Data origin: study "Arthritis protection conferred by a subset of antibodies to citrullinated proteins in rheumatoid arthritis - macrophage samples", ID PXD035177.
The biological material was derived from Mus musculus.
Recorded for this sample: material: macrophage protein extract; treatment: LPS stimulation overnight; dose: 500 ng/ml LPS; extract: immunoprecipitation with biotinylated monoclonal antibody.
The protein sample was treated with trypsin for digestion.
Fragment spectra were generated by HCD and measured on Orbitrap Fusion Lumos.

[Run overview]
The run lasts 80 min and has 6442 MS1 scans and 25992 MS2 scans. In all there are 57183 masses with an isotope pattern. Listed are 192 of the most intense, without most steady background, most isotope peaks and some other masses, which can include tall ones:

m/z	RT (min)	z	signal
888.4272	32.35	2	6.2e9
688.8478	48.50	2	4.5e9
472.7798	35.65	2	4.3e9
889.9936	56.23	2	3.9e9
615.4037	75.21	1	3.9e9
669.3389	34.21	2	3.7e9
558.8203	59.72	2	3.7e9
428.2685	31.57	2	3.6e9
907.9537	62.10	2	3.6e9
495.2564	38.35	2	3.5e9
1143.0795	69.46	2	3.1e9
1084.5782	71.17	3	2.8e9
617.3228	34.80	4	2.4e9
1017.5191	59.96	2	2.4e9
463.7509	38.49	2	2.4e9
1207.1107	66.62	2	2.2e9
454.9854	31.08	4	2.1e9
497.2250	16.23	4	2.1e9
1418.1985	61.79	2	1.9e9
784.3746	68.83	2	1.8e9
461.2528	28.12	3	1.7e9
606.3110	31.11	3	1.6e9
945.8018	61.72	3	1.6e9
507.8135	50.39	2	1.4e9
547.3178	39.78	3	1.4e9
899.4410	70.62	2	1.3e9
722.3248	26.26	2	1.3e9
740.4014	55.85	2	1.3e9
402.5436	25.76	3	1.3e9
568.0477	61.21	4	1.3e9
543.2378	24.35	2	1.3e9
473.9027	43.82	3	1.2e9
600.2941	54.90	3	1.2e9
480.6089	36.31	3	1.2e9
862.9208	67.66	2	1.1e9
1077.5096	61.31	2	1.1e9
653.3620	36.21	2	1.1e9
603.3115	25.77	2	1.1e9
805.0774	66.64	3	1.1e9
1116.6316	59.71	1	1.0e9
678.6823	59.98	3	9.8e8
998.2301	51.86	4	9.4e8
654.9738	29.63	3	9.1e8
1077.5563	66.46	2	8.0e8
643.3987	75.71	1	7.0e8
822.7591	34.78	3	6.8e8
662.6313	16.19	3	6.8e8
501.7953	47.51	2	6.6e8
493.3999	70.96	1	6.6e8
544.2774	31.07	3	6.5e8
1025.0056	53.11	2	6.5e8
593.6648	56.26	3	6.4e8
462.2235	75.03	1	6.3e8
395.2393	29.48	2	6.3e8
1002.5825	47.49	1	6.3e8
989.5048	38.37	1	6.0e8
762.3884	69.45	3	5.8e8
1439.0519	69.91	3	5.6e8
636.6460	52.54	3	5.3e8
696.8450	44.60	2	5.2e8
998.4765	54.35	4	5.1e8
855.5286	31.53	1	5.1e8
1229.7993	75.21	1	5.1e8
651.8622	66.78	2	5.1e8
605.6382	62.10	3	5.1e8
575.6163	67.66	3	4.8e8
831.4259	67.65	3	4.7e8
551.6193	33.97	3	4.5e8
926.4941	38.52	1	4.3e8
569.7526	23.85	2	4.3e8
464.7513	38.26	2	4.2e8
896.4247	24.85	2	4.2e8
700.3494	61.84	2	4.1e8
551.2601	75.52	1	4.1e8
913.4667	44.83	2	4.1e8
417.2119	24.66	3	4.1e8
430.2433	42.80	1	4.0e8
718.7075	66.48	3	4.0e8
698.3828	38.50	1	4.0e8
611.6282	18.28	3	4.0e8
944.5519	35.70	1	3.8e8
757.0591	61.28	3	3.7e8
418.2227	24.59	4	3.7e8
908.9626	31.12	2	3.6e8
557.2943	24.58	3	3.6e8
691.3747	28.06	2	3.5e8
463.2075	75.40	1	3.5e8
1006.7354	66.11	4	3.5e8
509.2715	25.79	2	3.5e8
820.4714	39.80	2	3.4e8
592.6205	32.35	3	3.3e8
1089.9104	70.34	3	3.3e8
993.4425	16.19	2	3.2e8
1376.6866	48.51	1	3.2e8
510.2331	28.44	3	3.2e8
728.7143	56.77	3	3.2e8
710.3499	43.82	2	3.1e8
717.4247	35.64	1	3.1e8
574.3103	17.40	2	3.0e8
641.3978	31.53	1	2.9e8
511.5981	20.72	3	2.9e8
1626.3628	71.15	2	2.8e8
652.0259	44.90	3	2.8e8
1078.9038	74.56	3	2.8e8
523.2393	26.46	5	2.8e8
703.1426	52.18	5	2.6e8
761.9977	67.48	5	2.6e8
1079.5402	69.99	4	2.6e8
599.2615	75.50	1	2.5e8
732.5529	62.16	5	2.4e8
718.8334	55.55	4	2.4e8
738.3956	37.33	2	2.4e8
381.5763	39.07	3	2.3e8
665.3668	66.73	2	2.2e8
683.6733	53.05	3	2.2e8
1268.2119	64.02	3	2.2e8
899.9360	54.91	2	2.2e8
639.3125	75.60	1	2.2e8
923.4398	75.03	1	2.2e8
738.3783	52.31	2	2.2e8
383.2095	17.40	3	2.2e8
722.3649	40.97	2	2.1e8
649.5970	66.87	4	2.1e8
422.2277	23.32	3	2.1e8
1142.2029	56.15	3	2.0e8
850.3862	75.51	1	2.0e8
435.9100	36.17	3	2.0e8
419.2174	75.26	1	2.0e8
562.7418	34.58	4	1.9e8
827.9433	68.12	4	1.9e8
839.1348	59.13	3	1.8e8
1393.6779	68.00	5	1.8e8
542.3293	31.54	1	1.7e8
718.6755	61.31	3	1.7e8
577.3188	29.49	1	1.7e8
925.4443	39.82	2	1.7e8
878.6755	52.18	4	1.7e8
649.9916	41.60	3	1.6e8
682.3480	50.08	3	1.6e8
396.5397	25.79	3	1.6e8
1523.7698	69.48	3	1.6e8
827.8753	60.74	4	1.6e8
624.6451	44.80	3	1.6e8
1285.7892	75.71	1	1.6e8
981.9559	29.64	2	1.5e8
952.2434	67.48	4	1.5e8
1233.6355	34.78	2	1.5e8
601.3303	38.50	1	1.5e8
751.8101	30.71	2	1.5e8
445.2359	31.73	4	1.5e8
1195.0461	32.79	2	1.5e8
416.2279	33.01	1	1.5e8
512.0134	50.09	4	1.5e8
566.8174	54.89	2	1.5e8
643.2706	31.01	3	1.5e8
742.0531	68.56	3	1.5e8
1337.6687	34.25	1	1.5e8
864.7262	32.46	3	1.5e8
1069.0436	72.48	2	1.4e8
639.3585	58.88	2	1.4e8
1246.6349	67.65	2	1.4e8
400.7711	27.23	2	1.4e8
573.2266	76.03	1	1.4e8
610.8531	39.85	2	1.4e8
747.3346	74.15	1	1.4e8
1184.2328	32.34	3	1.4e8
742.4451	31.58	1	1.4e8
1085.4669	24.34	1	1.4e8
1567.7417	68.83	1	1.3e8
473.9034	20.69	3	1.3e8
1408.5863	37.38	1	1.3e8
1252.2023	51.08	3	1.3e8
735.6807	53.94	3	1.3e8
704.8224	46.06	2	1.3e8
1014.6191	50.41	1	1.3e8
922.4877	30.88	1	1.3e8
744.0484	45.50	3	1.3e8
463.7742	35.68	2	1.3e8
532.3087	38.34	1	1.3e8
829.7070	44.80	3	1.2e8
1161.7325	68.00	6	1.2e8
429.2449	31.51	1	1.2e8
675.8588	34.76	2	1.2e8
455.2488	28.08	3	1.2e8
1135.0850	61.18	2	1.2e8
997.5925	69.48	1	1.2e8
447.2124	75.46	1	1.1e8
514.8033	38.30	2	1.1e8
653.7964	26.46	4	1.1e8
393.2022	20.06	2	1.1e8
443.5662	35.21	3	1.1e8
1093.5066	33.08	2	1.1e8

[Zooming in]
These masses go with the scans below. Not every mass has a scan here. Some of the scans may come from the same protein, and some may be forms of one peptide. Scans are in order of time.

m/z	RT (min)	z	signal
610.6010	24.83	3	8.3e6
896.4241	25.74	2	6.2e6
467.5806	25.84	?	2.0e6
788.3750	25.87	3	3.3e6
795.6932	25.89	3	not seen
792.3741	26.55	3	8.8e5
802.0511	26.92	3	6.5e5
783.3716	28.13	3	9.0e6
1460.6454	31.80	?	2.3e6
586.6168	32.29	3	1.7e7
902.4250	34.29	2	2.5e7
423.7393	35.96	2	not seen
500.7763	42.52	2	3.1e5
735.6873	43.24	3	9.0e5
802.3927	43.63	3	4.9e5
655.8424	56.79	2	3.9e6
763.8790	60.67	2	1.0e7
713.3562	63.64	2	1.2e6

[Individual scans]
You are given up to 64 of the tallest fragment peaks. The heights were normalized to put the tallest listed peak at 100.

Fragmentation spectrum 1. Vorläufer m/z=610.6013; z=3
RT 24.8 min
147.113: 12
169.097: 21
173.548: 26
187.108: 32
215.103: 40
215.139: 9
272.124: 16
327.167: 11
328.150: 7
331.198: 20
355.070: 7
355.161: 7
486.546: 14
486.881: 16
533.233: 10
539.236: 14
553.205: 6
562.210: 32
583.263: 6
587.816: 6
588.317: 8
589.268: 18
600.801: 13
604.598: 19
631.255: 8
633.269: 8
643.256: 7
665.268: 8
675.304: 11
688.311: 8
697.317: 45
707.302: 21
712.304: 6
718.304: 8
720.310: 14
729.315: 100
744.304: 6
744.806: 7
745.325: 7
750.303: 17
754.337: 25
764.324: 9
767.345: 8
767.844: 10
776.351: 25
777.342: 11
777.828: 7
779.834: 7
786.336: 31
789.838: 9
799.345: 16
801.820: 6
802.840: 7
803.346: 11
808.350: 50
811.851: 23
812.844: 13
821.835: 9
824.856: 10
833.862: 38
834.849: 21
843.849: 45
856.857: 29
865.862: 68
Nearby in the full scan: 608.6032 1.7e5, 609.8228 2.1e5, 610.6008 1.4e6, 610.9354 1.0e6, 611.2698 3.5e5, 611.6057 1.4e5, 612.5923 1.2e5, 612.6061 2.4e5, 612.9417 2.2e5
Interpreted peaks: 147.11 (y1); 187.11 (a2); 215.10 (b2); 272.12 (b3); 327.17 (int(TQP)); 331.20 (y3); 355.16 (b4-H2O); 539.24 (y15^3); 589.27 (precursor-CH4SO^3); 604.60 (precursor-H2O^3); 631.26 (y11^2); 697.32 (y13-CH4SO^2); 720.31 (y13-H2O^2); 729.32 (y13^2); 776.35 (y15-CH4SO^2); 779.83 (y14^2); 799.35 (y15-H2O^2); 808.35 (y15^2); 833.86 (y16-CH4SO^2); 856.86 (y16-H2O^2); 865.86 (y16^2)
Possible identities:
1. VDGTPVTQGM[+15.9949]ETTQPSK + a calcium ion in place of two protons (+37.947 Da) (site open) | low

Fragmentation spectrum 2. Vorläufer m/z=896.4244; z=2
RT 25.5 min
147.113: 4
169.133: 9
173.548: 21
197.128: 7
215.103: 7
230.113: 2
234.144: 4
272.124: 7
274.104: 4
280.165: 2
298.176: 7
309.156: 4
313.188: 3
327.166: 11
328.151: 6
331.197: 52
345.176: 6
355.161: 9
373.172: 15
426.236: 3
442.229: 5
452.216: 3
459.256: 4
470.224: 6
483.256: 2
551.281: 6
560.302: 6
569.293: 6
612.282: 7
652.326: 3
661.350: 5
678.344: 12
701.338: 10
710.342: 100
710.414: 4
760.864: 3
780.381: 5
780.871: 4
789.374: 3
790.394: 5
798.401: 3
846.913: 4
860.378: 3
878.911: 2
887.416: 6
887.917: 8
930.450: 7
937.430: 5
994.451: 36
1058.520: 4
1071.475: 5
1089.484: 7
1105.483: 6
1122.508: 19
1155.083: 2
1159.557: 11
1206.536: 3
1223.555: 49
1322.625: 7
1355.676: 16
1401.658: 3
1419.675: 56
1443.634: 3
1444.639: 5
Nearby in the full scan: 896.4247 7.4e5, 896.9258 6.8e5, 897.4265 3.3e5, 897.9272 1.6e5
Interpreted peaks: 147.11 (y1); 169.13 (int(PV-CO)); 197.13 (int(PV)); 215.10 (b2); 230.11 (int(TQ)); 234.14 (y2); 272.12 (b3); 274.10 (int(DGT)); 280.17 (int(TPV-H2O)); 298.18 (int(TPV)); 309.16 (int(TQP-H2O)); 313.19 (y3-H2O); 327.17 (int(TQP)); 331.20 (y3); 345.18 (a4); 355.16 (b4-H2O); 373.17 (b4); 426.24 (int(PVTQ)); 442.23 (y4-NH3); 452.22 (b5-H2O); 459.26 (y4); 470.22 (b5); 483.26 (int(PVTQG)); 551.28 (b6-H2O); 560.30 (y5); 569.29 (b6); 612.28 (y11^2); 652.33 (b7-H2O); 661.35 (y6); 678.34 (y13-CH4SO^2); 701.34 (y13-H2O^2); 710.34 (y13^2); 760.86 (y14^2); 780.38 (b8-H2O); 780.87 (y15-NH3^2); 789.37 (y15^2); 790.39 (y7); 798.40 (b8); 887.42 (precursor-H2O^2); 887.92 (precursor-NH3^2); 930.45 (y9-CH4SO); 937.43 (y8); 994.45 (y9); 1105.48 (y10-NH3); 1122.51 (y10); 1159.56 (y11-CH4SO); 1206.54 (y11-NH3); 1223.56 (y11); 1322.63 (y12); 1355.68 (y13-CH4SO); 1401.66 (y13-H2O); 1419.68 (y13); 1443.63 (b14-H2O); 1444.64 (b14-H2O iso1)
Possible identities:
1. VDGTPVTQGM[+15.9949]ETTQPSK | high

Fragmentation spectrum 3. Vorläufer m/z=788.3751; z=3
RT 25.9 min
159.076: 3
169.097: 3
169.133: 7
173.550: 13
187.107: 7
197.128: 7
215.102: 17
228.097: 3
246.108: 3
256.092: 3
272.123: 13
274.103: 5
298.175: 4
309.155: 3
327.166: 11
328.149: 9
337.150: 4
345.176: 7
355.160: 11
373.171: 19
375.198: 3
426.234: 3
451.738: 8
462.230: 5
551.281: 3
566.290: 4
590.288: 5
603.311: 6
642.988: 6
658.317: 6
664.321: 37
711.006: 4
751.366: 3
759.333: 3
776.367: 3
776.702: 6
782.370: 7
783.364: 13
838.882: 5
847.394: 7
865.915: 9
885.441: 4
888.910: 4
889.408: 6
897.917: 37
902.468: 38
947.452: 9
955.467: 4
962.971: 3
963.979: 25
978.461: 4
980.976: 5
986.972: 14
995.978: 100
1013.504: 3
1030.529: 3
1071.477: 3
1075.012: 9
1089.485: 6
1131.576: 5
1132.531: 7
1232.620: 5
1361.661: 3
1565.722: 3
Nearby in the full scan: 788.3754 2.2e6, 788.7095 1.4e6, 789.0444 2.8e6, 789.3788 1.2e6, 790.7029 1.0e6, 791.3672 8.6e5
Compared with scan 2, this peptide measures about 571.27 Da heavier. The peaks in common include that scan's b2, b3 and b4. Moved by the same mass: that scan's y3 to 902.47 (y8 here), y4 to 1030.53 (y9 here), y5 to 1131.58 (y10 here), y6 to 1232.62 (y11 here), y7 to 1361.66 (y12 here).
Interpreted peaks: 159.08 (int(GT)); 169.13 (int(PV-CO)); 187.11 (a2); 197.13 (int(PV)); 215.10 (b2); 256.09 (int(DGT-H2O)); 272.12 (b3); 274.10 (int(DGT)); 298.18 (int(TPV)); 309.16 (int(TQP-H2O)); 327.17 (int(TQP)); 345.18 (a4); 355.16 (b4-H2O); 373.17 (b4); 375.20 (y3); 426.23 (int(PVTQ)); 451.74 (y8^2); 462.23 (y4); 551.28 (b6-H2O); 566.29 (y10^2); 590.29 (y5); 751.37 (y14-CH4SO^2); 782.37 (precursor-H2O^3); 783.36 (y14^2); 838.88 (y15-NH3^2); 847.39 (y15^2); 865.92 (y16-CH4SO^2); 885.44 (y8-NH3); 888.91 (y16-H2O^2); 889.41 (y16-NH3^2); 897.92 (y16^2); 902.47 (y8); 947.45 (y17^2); 963.98 (y18-CH4SO^2); 986.97 (y18-H2O^2); 995.98 (y18^2); 1013.50 (y9-NH3); 1030.53 (y9); 1075.01 (y20^2); 1131.58 (y10); 1132.53 (y21^2); 1232.62 (y11); 1361.66 (y12); 1565.72 (y14)
Possible identities:
1. VDGTPVTQGM[+15.9949]ETTQPSKQSNNK | high

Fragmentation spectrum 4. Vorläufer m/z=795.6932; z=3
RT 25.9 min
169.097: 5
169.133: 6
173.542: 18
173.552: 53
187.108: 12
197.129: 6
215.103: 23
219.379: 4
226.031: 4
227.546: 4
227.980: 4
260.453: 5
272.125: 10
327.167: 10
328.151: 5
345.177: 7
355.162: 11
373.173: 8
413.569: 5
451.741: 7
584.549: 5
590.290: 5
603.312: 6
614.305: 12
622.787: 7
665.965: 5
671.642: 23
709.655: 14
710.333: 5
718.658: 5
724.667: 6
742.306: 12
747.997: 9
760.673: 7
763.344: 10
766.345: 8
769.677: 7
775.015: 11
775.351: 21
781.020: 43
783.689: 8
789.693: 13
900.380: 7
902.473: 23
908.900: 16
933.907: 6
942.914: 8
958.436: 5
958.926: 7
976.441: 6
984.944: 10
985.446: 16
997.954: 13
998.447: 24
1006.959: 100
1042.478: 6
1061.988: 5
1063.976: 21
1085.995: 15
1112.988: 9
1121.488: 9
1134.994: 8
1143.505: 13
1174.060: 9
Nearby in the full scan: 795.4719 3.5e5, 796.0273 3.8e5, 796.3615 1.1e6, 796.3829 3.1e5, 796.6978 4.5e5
Interpreted peaks: 187.11 (a2); 215.10 (b2); 272.13 (b3); 327.17 (int(TQP)); 345.18 (a4); 355.16 (b4-H2O); 373.17 (b4); 451.74 (y8^2); 590.29 (y5); 789.69 (precursor-H2O^3); 900.38 (y16-NH3^2); 902.47 (y8); 908.90 (y16^2); 958.44 (y17^2); 997.95 (y18-H2O^2); 998.45 (y18-NH3^2); 1006.96 (y18^2); 1086.00 (y20^2); 1134.99 (y21-NH3^2); 1143.51 (y21^2)
Possible identities:
1. VDGTPVTQGMETTQPSKQSNNK plus a calcium ion in place of two protons (+37.947 Da), site not determined | low

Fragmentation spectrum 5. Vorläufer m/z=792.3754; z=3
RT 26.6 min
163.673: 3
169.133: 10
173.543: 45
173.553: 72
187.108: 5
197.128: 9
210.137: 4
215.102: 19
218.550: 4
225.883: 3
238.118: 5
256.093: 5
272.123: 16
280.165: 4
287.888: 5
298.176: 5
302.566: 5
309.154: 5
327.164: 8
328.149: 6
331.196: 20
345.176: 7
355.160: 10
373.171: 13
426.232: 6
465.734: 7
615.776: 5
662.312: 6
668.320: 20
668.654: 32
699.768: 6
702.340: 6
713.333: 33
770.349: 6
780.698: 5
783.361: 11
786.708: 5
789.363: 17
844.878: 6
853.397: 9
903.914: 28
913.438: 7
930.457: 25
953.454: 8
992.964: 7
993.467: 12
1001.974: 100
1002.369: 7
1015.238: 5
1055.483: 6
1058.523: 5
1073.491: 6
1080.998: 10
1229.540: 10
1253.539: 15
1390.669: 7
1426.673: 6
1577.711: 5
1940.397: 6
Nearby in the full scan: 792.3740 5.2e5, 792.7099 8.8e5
Interpreted peaks: 169.13 (int(PV-CO)); 187.11 (a2); 197.13 (int(PV)); 215.10 (b2); 272.12 (b3); 280.17 (int(TPV-H2O)); 298.18 (int(TPV)); 309.15 (int(TQP-H2O)); 327.16 (int(TQP)); 345.18 (a4); 355.16 (b4-H2O); 373.17 (b4); 426.23 (int(PVTQ)); 465.73 (y8^2); 789.36 (y14^2); 844.88 (y15-NH3^2); 853.40 (y15^2); 903.91 (y16^2); 913.44 (y8-NH3); 930.46 (y8); 953.45 (y17^2); 992.96 (y18-H2O^2); 993.47 (y18-NH3^2); 1001.97 (y18^2); 1058.52 (y9); 1577.71 (y14)
Possible identities:
1. VDGTPVTQGMETTQPSKQS[+27.9949]NNK | very low
2. VDGTPVTQGMETTQPS[+27.9949]KQSNNK | very low
Localization is not certain.

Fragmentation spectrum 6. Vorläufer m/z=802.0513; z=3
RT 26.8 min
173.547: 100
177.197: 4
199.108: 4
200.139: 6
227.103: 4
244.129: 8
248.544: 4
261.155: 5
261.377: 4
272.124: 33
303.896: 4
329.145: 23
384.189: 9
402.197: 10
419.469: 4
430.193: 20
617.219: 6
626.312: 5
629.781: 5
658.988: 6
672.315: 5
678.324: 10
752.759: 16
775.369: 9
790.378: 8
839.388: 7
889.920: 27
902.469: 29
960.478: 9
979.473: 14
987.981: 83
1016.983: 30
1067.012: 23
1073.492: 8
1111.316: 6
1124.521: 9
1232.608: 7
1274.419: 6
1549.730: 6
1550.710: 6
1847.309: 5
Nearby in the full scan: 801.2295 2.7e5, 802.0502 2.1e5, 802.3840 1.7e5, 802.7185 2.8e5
Interpreted peaks: 199.11 (int(TP)); 244.13 (a2); 261.16 (y2); 272.12 (b2); 329.15 (b3); 402.20 (a4); 430.19 (b4); 626.31 (b6); 775.37 (y14^2); 839.39 (y15^2); 889.92 (y16^2); 902.47 (y8); 979.47 (y18-NH3^2); 987.98 (y18^2); 1067.01 (y20^2); 1124.52 (y21^2); 1549.73 (y14)
Possible identities:
1. [+57.0215]-VDGTPVTQGMETTQPSKQSNNK | very low

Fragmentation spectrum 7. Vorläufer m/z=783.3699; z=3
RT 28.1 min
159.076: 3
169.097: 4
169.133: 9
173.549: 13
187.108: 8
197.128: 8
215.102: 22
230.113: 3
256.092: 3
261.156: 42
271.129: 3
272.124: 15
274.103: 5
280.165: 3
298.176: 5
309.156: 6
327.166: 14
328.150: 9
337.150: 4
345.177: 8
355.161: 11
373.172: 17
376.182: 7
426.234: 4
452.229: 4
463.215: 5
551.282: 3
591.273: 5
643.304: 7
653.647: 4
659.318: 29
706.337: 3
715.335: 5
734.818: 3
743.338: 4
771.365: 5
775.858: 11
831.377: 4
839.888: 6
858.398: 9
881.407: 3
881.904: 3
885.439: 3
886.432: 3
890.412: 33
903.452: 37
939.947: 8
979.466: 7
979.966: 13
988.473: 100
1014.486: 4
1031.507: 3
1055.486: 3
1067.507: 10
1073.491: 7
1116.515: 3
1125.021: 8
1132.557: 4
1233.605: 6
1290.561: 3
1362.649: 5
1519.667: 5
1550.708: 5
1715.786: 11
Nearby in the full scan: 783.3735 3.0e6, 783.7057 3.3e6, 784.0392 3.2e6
Against scan 3, this peptide measures about 15.02 Da lighter. The peaks in common include scan 3's b2, b3 and b4. Shifted by that mass, divided by the ion's charge: that scan's y14 to 1550.71, y14^2 to 775.86, y15^2 to 839.89, y16^2 to 890.41, y17^2 to 939.95.
Interpreted peaks: 159.08 (int(GT)); 169.13 (int(PV-CO)); 187.11 (a2); 197.13 (int(PV)); 215.10 (b2); 230.11 (int(TQ)); 256.09 (int(DGT-H2O)); 261.16 (y2); 272.12 (b3); 274.10 (int(DGT)); 280.17 (int(TPV-H2O)); 298.18 (int(TPV)); 309.16 (int(TQP-H2O)); 327.17 (int(TQP)); 345.18 (a4); 355.16 (b4-H2O); 373.17 (b4); 376.18 (y3); 426.23 (int(PVTQ)); 452.23 (y8^2); 463.22 (y4); 551.28 (b6-H2O); 591.27 (y5); 643.30 (int(PSKQSN[+0.9840])); 775.86 (y14^2); 831.38 (y15-NH3^2); 839.89 (y15^2); 881.41 (y16-H2O^2); 881.90 (y16-NH3^2); 885.44 (y8-H2O); 886.43 (y8-NH3); 890.41 (y16^2); 903.45 (y8); 939.95 (y17^2); 979.47 (y18-H2O^2); 979.97 (y18-NH3^2); 988.47 (y18^2); 1014.49 (y9-NH3); 1031.51 (y9); 1067.51 (y20^2); 1116.52 (y21-NH3^2); 1125.02 (y21^2); 1132.56 (y10); 1233.61 (y11); 1362.65 (y12); 1550.71 (y14)
Possible identities:
1. VDGTPVTQGMETTQPSKQSN[+0.9840]NK | fairly high
2. VDGTPVTQGMETTQPSKQSNN[+0.9840]K | very low
Localization is not certain.

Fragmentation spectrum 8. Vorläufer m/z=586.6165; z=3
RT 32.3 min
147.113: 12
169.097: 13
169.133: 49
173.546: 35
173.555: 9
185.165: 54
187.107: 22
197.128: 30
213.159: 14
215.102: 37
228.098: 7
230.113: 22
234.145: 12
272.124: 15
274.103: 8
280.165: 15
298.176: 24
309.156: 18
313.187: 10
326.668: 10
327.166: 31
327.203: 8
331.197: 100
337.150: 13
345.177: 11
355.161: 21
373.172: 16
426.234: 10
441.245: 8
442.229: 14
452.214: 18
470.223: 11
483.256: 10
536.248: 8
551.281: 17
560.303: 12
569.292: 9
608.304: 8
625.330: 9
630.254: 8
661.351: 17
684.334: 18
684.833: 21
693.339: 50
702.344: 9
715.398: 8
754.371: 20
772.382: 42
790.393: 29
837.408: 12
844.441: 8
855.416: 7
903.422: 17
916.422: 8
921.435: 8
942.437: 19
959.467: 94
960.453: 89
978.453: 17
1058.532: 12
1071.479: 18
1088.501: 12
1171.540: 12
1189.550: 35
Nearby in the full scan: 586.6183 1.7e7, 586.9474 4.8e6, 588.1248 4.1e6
Interpreted peaks: none made
Possible identities: no reliable match

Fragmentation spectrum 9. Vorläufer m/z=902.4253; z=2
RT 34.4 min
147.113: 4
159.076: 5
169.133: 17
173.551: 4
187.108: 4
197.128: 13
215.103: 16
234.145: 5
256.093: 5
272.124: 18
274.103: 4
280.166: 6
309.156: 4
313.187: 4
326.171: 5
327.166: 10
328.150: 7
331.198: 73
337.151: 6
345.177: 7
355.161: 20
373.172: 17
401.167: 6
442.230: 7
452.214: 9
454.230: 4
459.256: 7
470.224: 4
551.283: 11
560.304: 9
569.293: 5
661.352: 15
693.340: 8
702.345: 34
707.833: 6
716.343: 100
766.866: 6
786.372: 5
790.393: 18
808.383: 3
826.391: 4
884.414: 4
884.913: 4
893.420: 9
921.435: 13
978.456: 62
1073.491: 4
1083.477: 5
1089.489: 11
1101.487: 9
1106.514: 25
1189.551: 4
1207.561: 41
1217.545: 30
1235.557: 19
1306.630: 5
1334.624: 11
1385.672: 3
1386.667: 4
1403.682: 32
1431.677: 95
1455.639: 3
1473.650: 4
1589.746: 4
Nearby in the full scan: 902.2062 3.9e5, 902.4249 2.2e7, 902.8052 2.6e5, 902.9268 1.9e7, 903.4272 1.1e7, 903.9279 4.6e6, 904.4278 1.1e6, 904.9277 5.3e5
Against scan 2, this peptide measures about 12.00 Da heavier. The peaks in common include that scan's b6, y1, y2, y3, y4, y5, y6 and y7. Shifted by that mass, divided by the ion's charge: that scan's y11 to 1235.56, y12 to 1334.62, y13 to 1431.68, y13^2 to 716.34, y14^2 to 766.87.
Interpreted peaks: 147.11 (y1); 159.08 (int(GT)); 169.13 (int(PV-CO)); 187.11 (a2); 197.13 (int(PV)); 215.10 (b2); 234.15 (y2); 256.09 (int(DGT-H2O)); 272.12 (b3); 274.10 (int(DGT)); 309.16 (int(TQP-H2O)); 313.19 (y3-H2O); 326.17 (int(PVT[+27.9949])); 327.17 (int(TQP)); 331.20 (y3); 345.18 (a4); 355.16 (b4-H2O); 373.17 (b4); 442.23 (y4-NH3); 452.21 (b5-H2O); 454.23 (int(PVT[+27.9949]Q)); 459.26 (y4); 470.22 (b5); 551.28 (b6-H2O); 560.30 (y5); 569.29 (b6); 661.35 (y6); 707.83 (y13-NH3^2); 716.34 (y13^2); 766.87 (y14^2); 786.37 (y15-H2O^2); 790.39 (y7); 808.38 (b8-H2O); 826.39 (b8); 893.42 (precursor-H2O^2); 921.44 (y8); 978.46 (y9); 1089.49 (y10-NH3); 1106.51 (y10); 1217.55 (y11-H2O); 1235.56 (y11); 1334.62 (y12); 1431.68 (y13); 1455.64 (b14-H2O); 1473.65 (b14); 1589.75 (y15)
Possible identities:
1. VDGTPVT[+27.9949]QGMETTQPSK | fairly high

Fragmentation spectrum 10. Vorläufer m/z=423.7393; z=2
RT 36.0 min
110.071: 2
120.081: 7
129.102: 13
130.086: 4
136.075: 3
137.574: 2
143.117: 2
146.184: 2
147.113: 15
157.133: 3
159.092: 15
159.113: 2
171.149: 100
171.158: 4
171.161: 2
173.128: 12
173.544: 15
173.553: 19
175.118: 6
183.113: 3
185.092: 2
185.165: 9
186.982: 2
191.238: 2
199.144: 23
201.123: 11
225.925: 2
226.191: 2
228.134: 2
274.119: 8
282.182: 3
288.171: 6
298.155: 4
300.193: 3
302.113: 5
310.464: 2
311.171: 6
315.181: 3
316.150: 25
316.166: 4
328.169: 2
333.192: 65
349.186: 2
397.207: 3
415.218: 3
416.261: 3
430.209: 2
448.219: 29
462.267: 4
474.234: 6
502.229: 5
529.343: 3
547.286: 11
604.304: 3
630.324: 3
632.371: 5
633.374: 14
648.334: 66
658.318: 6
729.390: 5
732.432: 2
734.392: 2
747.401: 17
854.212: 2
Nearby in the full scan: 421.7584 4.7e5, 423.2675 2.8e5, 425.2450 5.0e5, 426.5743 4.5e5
Interpreted peaks: 129.10 (y1-H2O); 130.09 (y1-NH3); 147.11 (y1); 159.09 (immonium W); 171.15 (a2); 173.13 (int(VT-CO)); 183.11 (int(VT-H2O)); 199.14 (b2); 201.12 (int(VT)); 274.12 (int(DW-CO)); 282.18 (b3-H2O); 300.19 (b3); 302.11 (int(DW)); 315.18 (y2-H2O); 316.15 (int(TVD)); 316.17 (y2-NH3); 333.19 (y2); 415.22 (int(VTVD)); 430.21 (y3-H2O); 448.22 (y3); 502.23 (int(TVDW)); 547.29 (y4); 630.32 (y5-H2O); 648.33 (y5); 729.39 (y6-H2O); 747.40 (y6)
Possible identities:
1. VVTVDWK | high

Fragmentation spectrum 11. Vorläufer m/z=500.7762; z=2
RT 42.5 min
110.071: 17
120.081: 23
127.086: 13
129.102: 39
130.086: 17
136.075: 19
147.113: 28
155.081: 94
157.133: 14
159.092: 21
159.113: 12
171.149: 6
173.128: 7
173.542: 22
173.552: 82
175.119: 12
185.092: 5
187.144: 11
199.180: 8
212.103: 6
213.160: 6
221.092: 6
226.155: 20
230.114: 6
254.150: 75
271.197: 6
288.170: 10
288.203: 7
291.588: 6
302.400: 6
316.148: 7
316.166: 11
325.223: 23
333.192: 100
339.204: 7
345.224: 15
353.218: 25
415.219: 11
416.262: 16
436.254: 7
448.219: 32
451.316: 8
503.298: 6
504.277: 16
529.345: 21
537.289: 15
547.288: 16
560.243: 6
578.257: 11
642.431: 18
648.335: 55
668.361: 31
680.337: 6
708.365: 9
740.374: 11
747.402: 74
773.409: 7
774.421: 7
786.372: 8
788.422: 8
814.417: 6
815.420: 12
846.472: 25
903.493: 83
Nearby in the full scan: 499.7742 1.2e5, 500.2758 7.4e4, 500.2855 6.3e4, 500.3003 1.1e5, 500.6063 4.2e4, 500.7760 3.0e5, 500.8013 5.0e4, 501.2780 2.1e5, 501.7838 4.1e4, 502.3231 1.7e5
Against scan 10, this peptide measures about 154.07 Da heavier. The peaks in common include that scan's y1, y2, y3, y4, y5 and y6. Moved by the same mass: that scan's b2 to 353.22 (b4 here).
Interpreted peaks: 127.09 (a2); 129.10 (y1-H2O); 130.09 (y1-NH3); 147.11 (y1); 155.08 (b2); 159.09 (immonium W); 226.16 (a3); 254.15 (b3); 316.15 (int(TVD)); 316.17 (y2-NH3); 325.22 (a4); 333.19 (y2); 353.22 (b4); 415.22 (int(VTVD)); 436.25 (b5-H2O); 448.22 (y3); 547.29 (y4); 648.34 (y5); 668.36 (b7); 747.40 (y6); 846.47 (y7); 903.49 (y8)
Possible identities:
1. PGVVTVDWK | high

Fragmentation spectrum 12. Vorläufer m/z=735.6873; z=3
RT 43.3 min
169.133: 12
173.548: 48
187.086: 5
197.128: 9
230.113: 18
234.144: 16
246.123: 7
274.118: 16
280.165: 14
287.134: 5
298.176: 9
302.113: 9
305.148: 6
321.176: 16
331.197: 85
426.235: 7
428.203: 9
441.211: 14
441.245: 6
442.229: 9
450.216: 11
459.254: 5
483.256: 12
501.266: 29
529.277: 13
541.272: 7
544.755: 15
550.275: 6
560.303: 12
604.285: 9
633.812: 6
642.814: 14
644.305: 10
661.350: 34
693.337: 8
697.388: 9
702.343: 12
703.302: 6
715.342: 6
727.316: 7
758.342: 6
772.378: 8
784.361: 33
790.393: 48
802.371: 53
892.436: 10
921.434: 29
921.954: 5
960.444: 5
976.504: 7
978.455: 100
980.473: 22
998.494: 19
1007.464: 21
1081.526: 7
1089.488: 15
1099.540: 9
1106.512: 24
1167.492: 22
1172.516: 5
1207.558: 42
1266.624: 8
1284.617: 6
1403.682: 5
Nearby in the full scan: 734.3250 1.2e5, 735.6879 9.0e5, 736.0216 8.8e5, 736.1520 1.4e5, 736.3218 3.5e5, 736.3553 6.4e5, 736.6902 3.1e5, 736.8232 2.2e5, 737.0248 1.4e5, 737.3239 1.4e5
Against scan 9, this peptide measures about 401.20 Da heavier. Recurring here: scan 9's y3, y4, y5, y6, y7, y8, y9 and y10.
Interpreted peaks: 169.13 (int(PV-CO)); 197.13 (int(PV)); 230.11 (int(TQ)); 234.14 (y2); 274.12 (a2); 280.17 (int(TPV-H2O)); 287.13 (int(TQG)); 298.18 (int(TPV)); 302.11 (b2); 331.20 (y3); 426.24 (int(PVTQ)); 441.21 (b8-H2O^2); 441.25 (y4-H2O); 442.23 (y4-NH3); 450.22 (b8^2); 459.25 (y4); 483.26 (int(PVTQG)); 529.28 (b4); 541.27 (b10-H2O^2); 544.76 (y10-H2O^2); 550.28 (b10^2); 560.30 (y5); 604.29 (y11^2); 633.81 (b12-H2O^2); 642.81 (b12^2); 644.31 (b5); 661.35 (y6); 693.34 (y13-H2O^2); 702.34 (y13^2); 772.38 (y7-H2O); 784.36 (b7-H2O); 790.39 (y7); 802.37 (b7); 921.43 (y8); 960.44 (y9-H2O); 978.46 (y9); 998.49 (b9); 1081.53 (b10-H2O); 1089.49 (y10-NH3); 1099.54 (b10); 1106.51 (y10); 1207.56 (y11); 1284.62 (b12); 1403.68 (y13)
Possible identities:
1. DWKVDGTPVTQGMETTQPSK | high

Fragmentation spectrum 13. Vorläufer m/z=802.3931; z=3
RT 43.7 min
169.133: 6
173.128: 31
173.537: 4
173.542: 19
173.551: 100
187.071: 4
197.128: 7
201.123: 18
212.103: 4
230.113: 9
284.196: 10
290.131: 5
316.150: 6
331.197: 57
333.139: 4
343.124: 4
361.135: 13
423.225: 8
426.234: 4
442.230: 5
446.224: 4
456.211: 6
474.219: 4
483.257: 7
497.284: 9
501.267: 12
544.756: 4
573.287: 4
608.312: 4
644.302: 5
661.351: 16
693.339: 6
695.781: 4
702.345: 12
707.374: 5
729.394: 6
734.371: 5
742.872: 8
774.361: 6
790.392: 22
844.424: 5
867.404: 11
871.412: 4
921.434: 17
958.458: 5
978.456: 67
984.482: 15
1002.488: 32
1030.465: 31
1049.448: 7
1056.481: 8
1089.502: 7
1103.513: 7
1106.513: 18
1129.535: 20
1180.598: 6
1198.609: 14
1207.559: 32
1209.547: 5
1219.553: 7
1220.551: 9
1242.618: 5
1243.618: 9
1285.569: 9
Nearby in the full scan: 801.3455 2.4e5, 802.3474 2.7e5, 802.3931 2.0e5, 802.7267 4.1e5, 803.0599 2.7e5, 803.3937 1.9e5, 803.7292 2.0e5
Relative to scan 12, this peptide measures about 200.12 Da heavier. The peaks in common include that scan's y3, y6, y7, y8, y9, y10, y11 and y13^2. Shifted by that mass, divided by the ion's charge: scan 12's b4 to 729.39 (b6 here), b5 to 844.42 (b7 here), b7 to 1002.49 (b9 here), b9 to 1198.61 (b11 here), b12^2 to 742.87 (b14^2 here).
Interpreted peaks: 169.13 (int(PV-CO)); 173.13 (a2); 197.13 (int(PV)); 201.12 (b2); 212.10 (int(TQ-H2O)); 230.11 (int(TQ)); 316.15 (b3); 331.20 (y3); 426.23 (int(PVTQ)); 442.23 (y4-NH3); 483.26 (int(PVTQG)); 544.76 (y10-H2O^2); 661.35 (y6); 693.34 (y13-H2O^2); 702.35 (y13^2); 729.39 (b6); 742.87 (b14^2); 790.39 (y7); 844.42 (b7); 921.43 (y8); 978.46 (y9); 984.48 (b9-H2O); 1002.49 (b9); 1106.51 (y10); 1180.60 (b11-H2O); 1198.61 (b11); 1207.56 (y11)
Possible identities:
1. TVDWKVDGTPVTQGMETTQPSK | high

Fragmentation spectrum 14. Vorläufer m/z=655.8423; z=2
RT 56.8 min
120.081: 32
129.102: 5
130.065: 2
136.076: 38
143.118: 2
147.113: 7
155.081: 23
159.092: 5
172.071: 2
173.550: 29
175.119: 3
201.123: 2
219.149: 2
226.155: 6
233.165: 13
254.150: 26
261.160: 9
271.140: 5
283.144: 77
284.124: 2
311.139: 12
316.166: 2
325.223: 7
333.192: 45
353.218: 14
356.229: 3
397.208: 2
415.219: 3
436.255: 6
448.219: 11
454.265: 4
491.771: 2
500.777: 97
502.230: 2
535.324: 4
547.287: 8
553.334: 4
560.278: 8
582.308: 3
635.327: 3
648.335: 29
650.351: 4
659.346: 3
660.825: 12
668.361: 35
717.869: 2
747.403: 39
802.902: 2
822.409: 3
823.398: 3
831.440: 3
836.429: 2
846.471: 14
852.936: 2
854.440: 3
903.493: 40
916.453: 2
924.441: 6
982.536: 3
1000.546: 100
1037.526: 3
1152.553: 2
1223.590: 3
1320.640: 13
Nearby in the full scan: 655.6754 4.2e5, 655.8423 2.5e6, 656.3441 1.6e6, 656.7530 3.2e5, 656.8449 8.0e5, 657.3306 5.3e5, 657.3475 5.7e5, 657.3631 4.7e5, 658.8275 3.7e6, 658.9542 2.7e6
Against scan 11, the neutral mass is about 310.13 Da heavier. Recurring here: that scan's y1, y2, y3, y4, y5, y6, y7 and y8.
Interpreted peaks: 120.08 (immonium F); 129.10 (y1-H2O); 136.08 (immonium Y); 147.11 (y1); 155.08 (int(PG)); 159.09 (immonium W); 201.12 (int(VT)); 254.15 (int(PGV)); 283.14 (a2); 311.14 (b2); 316.17 (y2-NH3); 333.19 (y2); 353.22 (int(PGVV)); 415.22 (int(VTVD)); 448.22 (y3); 454.27 (int(PGVVT)); 491.77 (y9-H2O^2); 500.78 (y9^2); 502.23 (int(TVDW)); 547.29 (y4); 553.33 (int(PGVVTV)); 582.31 (y10^2); 648.34 (y5); 747.40 (y6); 846.47 (y7); 903.49 (y8); 982.54 (y9-H2O); 1000.55 (y9)
Possible identities:
1. FYPGVVTVDWK | high

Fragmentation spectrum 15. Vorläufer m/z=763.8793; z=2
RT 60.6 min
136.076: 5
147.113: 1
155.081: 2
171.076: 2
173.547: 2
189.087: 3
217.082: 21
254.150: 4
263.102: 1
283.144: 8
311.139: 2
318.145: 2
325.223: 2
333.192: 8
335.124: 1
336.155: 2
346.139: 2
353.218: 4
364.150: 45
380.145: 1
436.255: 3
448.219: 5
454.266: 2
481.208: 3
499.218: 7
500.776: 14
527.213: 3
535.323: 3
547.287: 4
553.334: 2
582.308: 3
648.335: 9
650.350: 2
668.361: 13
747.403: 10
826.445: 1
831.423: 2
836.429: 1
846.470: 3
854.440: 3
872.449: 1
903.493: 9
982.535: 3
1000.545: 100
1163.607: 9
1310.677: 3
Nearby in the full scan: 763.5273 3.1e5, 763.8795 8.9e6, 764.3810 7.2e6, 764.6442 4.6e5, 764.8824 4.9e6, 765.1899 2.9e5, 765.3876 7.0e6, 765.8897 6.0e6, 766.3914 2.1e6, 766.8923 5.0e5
Relative to scan 14, the neutral mass is about 216.07 Da heavier. The peaks in common include scan 14's y4, y5, y6, y7, y8, y9, y9^2 and y10^2. Moved by the same mass: scan 14's b2 to 527.21 (b4 here).
Interpreted peaks: 136.08 (immonium Y); 147.11 (y1); 155.08 (int(PG)); 189.09 (a2); 217.08 (b2); 254.15 (int(PGV)); 263.10 (int(DF)); 283.14 (int(FY-CO)); 311.14 (int(FY)); 318.15 (int(YPG)); 333.19 (y2); 336.16 (a3); 346.14 (b3-H2O); 353.22 (int(PGVV)); 364.15 (b3); 448.22 (y3); 454.27 (int(PGVVT)); 499.22 (a4); 500.78 (y9^2); 527.21 (b4); 547.29 (y4); 553.33 (int(PGVVTV)); 582.31 (y10^2); 648.34 (y5); 747.40 (y6); 846.47 (y7); 903.49 (y8); 982.54 (y9-H2O); 1000.55 (y9); 1163.61 (y10); 1310.68 (y11)
Possible identities:
1. TDFYPGVVTVDWK | high

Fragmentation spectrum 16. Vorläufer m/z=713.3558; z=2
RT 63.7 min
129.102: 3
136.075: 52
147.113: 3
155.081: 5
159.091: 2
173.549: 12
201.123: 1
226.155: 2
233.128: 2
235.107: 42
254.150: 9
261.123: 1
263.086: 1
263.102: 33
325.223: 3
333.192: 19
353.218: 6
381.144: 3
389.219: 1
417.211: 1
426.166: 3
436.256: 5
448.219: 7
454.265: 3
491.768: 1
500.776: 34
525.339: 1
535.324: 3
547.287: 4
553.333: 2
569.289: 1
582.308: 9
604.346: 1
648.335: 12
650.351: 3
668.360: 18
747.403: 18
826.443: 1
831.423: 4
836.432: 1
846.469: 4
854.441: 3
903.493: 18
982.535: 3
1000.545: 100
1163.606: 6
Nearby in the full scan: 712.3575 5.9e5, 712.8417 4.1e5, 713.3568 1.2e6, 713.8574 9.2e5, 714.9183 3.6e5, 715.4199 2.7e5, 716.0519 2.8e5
Relative to scan 15, this peptide measures about 101.05 Da lighter. Recurring here: scan 15's y5, y6, y7, y8, y9, y9^2, y10 and y10^2. Shifted by that mass: scan 15's b3 to 263.10 (b2 here), b4 to 426.17 (b3 here).
Interpreted peaks: 129.10 (y1-H2O); 136.08 (immonium Y); 147.11 (y1); 155.08 (int(PG)); 159.09 (immonium W); 201.12 (int(VT)); 233.13 (int(YP-CO)); 235.11 (a2); 254.15 (int(PGV)); 261.12 (int(YP)); 263.10 (b2); 333.19 (y2); 353.22 (int(PGVV)); 417.21 (int(YPGV)); 426.17 (b3); 448.22 (y3); 454.27 (int(PGVVT)); 491.77 (y9-H2O^2); 500.78 (y9^2); 547.29 (y4); 553.33 (int(PGVVTV)); 582.31 (y10^2); 648.34 (y5); 747.40 (y6); 846.47 (y7); 903.49 (y8); 982.54 (y9-H2O); 1000.55 (y9); 1163.61 (y10)
Possible identities:
1. DFYPGVVTVDWK | high

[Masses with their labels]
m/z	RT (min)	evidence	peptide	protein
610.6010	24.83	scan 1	VDGTPVTQGM[+15.9949]ETTQPSK plus a calcium ion in place of two protons (+37.947 Da), site not determined (only a guess)	Ig lambda-1 chain C region (P01843), if the peptide is right
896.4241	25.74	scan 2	VDGTPVTQGM[+15.9949]ETTQPSK	Ig lambda-1 chain C region (P01843)
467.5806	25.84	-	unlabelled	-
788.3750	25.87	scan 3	VDGTPVTQGM[+15.9949]ETTQPSKQSNNK	Ig lambda-1 chain C region (P01843)
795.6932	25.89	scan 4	VDGTPVTQGMETTQPSKQSNNK + a calcium ion in place of two protons (+37.947 Da) (site open) (only a guess)	Ig lambda-1 chain C region (P01843), if the peptide is right
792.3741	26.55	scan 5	VDGTPVTQGMETTQPSKQS[+27.9949]NNK (only a guess)	Ig lambda-1 chain C region (P01843), if the peptide is right
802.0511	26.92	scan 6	[+57.0215]-VDGTPVTQGMETTQPSKQSNNK (only a guess)	Ig lambda-1 chain C region (P01843), if the peptide is right
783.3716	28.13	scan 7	VDGTPVTQGMETTQPSKQSN[+0.9840]NK (site uncertain)	Ig lambda-1 chain C region (P01843)
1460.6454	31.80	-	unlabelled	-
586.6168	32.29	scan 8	unlabelled	-
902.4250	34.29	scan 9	VDGTPVT[+27.9949]QGMETTQPSK	Ig lambda-1 chain C region (P01843)
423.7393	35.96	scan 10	VVTVDWK	Ig lambda-1 chain C region (P01843)
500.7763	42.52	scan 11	PGVVTVDWK	Ig lambda-1 chain C region (P01843)
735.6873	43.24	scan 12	DWKVDGTPVTQGMETTQPSK	Ig lambda-1 chain C region (P01843)
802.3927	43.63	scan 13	TVDWKVDGTPVTQGMETTQPSK	Ig lambda-1 chain C region (P01843)
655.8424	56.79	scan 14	FYPGVVTVDWK	Ig lambda-1 chain C region (P01843)
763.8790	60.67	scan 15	TDFYPGVVTVDWK	Ig lambda-1 chain C region (P01843)
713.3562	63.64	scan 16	DFYPGVVTVDWK	Ig lambda-1 chain C region (P01843)

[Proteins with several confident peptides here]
- Scans 2, 3, 7, 9, 10, 11, 12, 13, 14, 15 and 16: 9 peptides of Ig lambda-1 chain C region (P01843). These scans cover residues 30-64 of its 105 residues. Scans 1, 4, 5 and 6 may belong here too.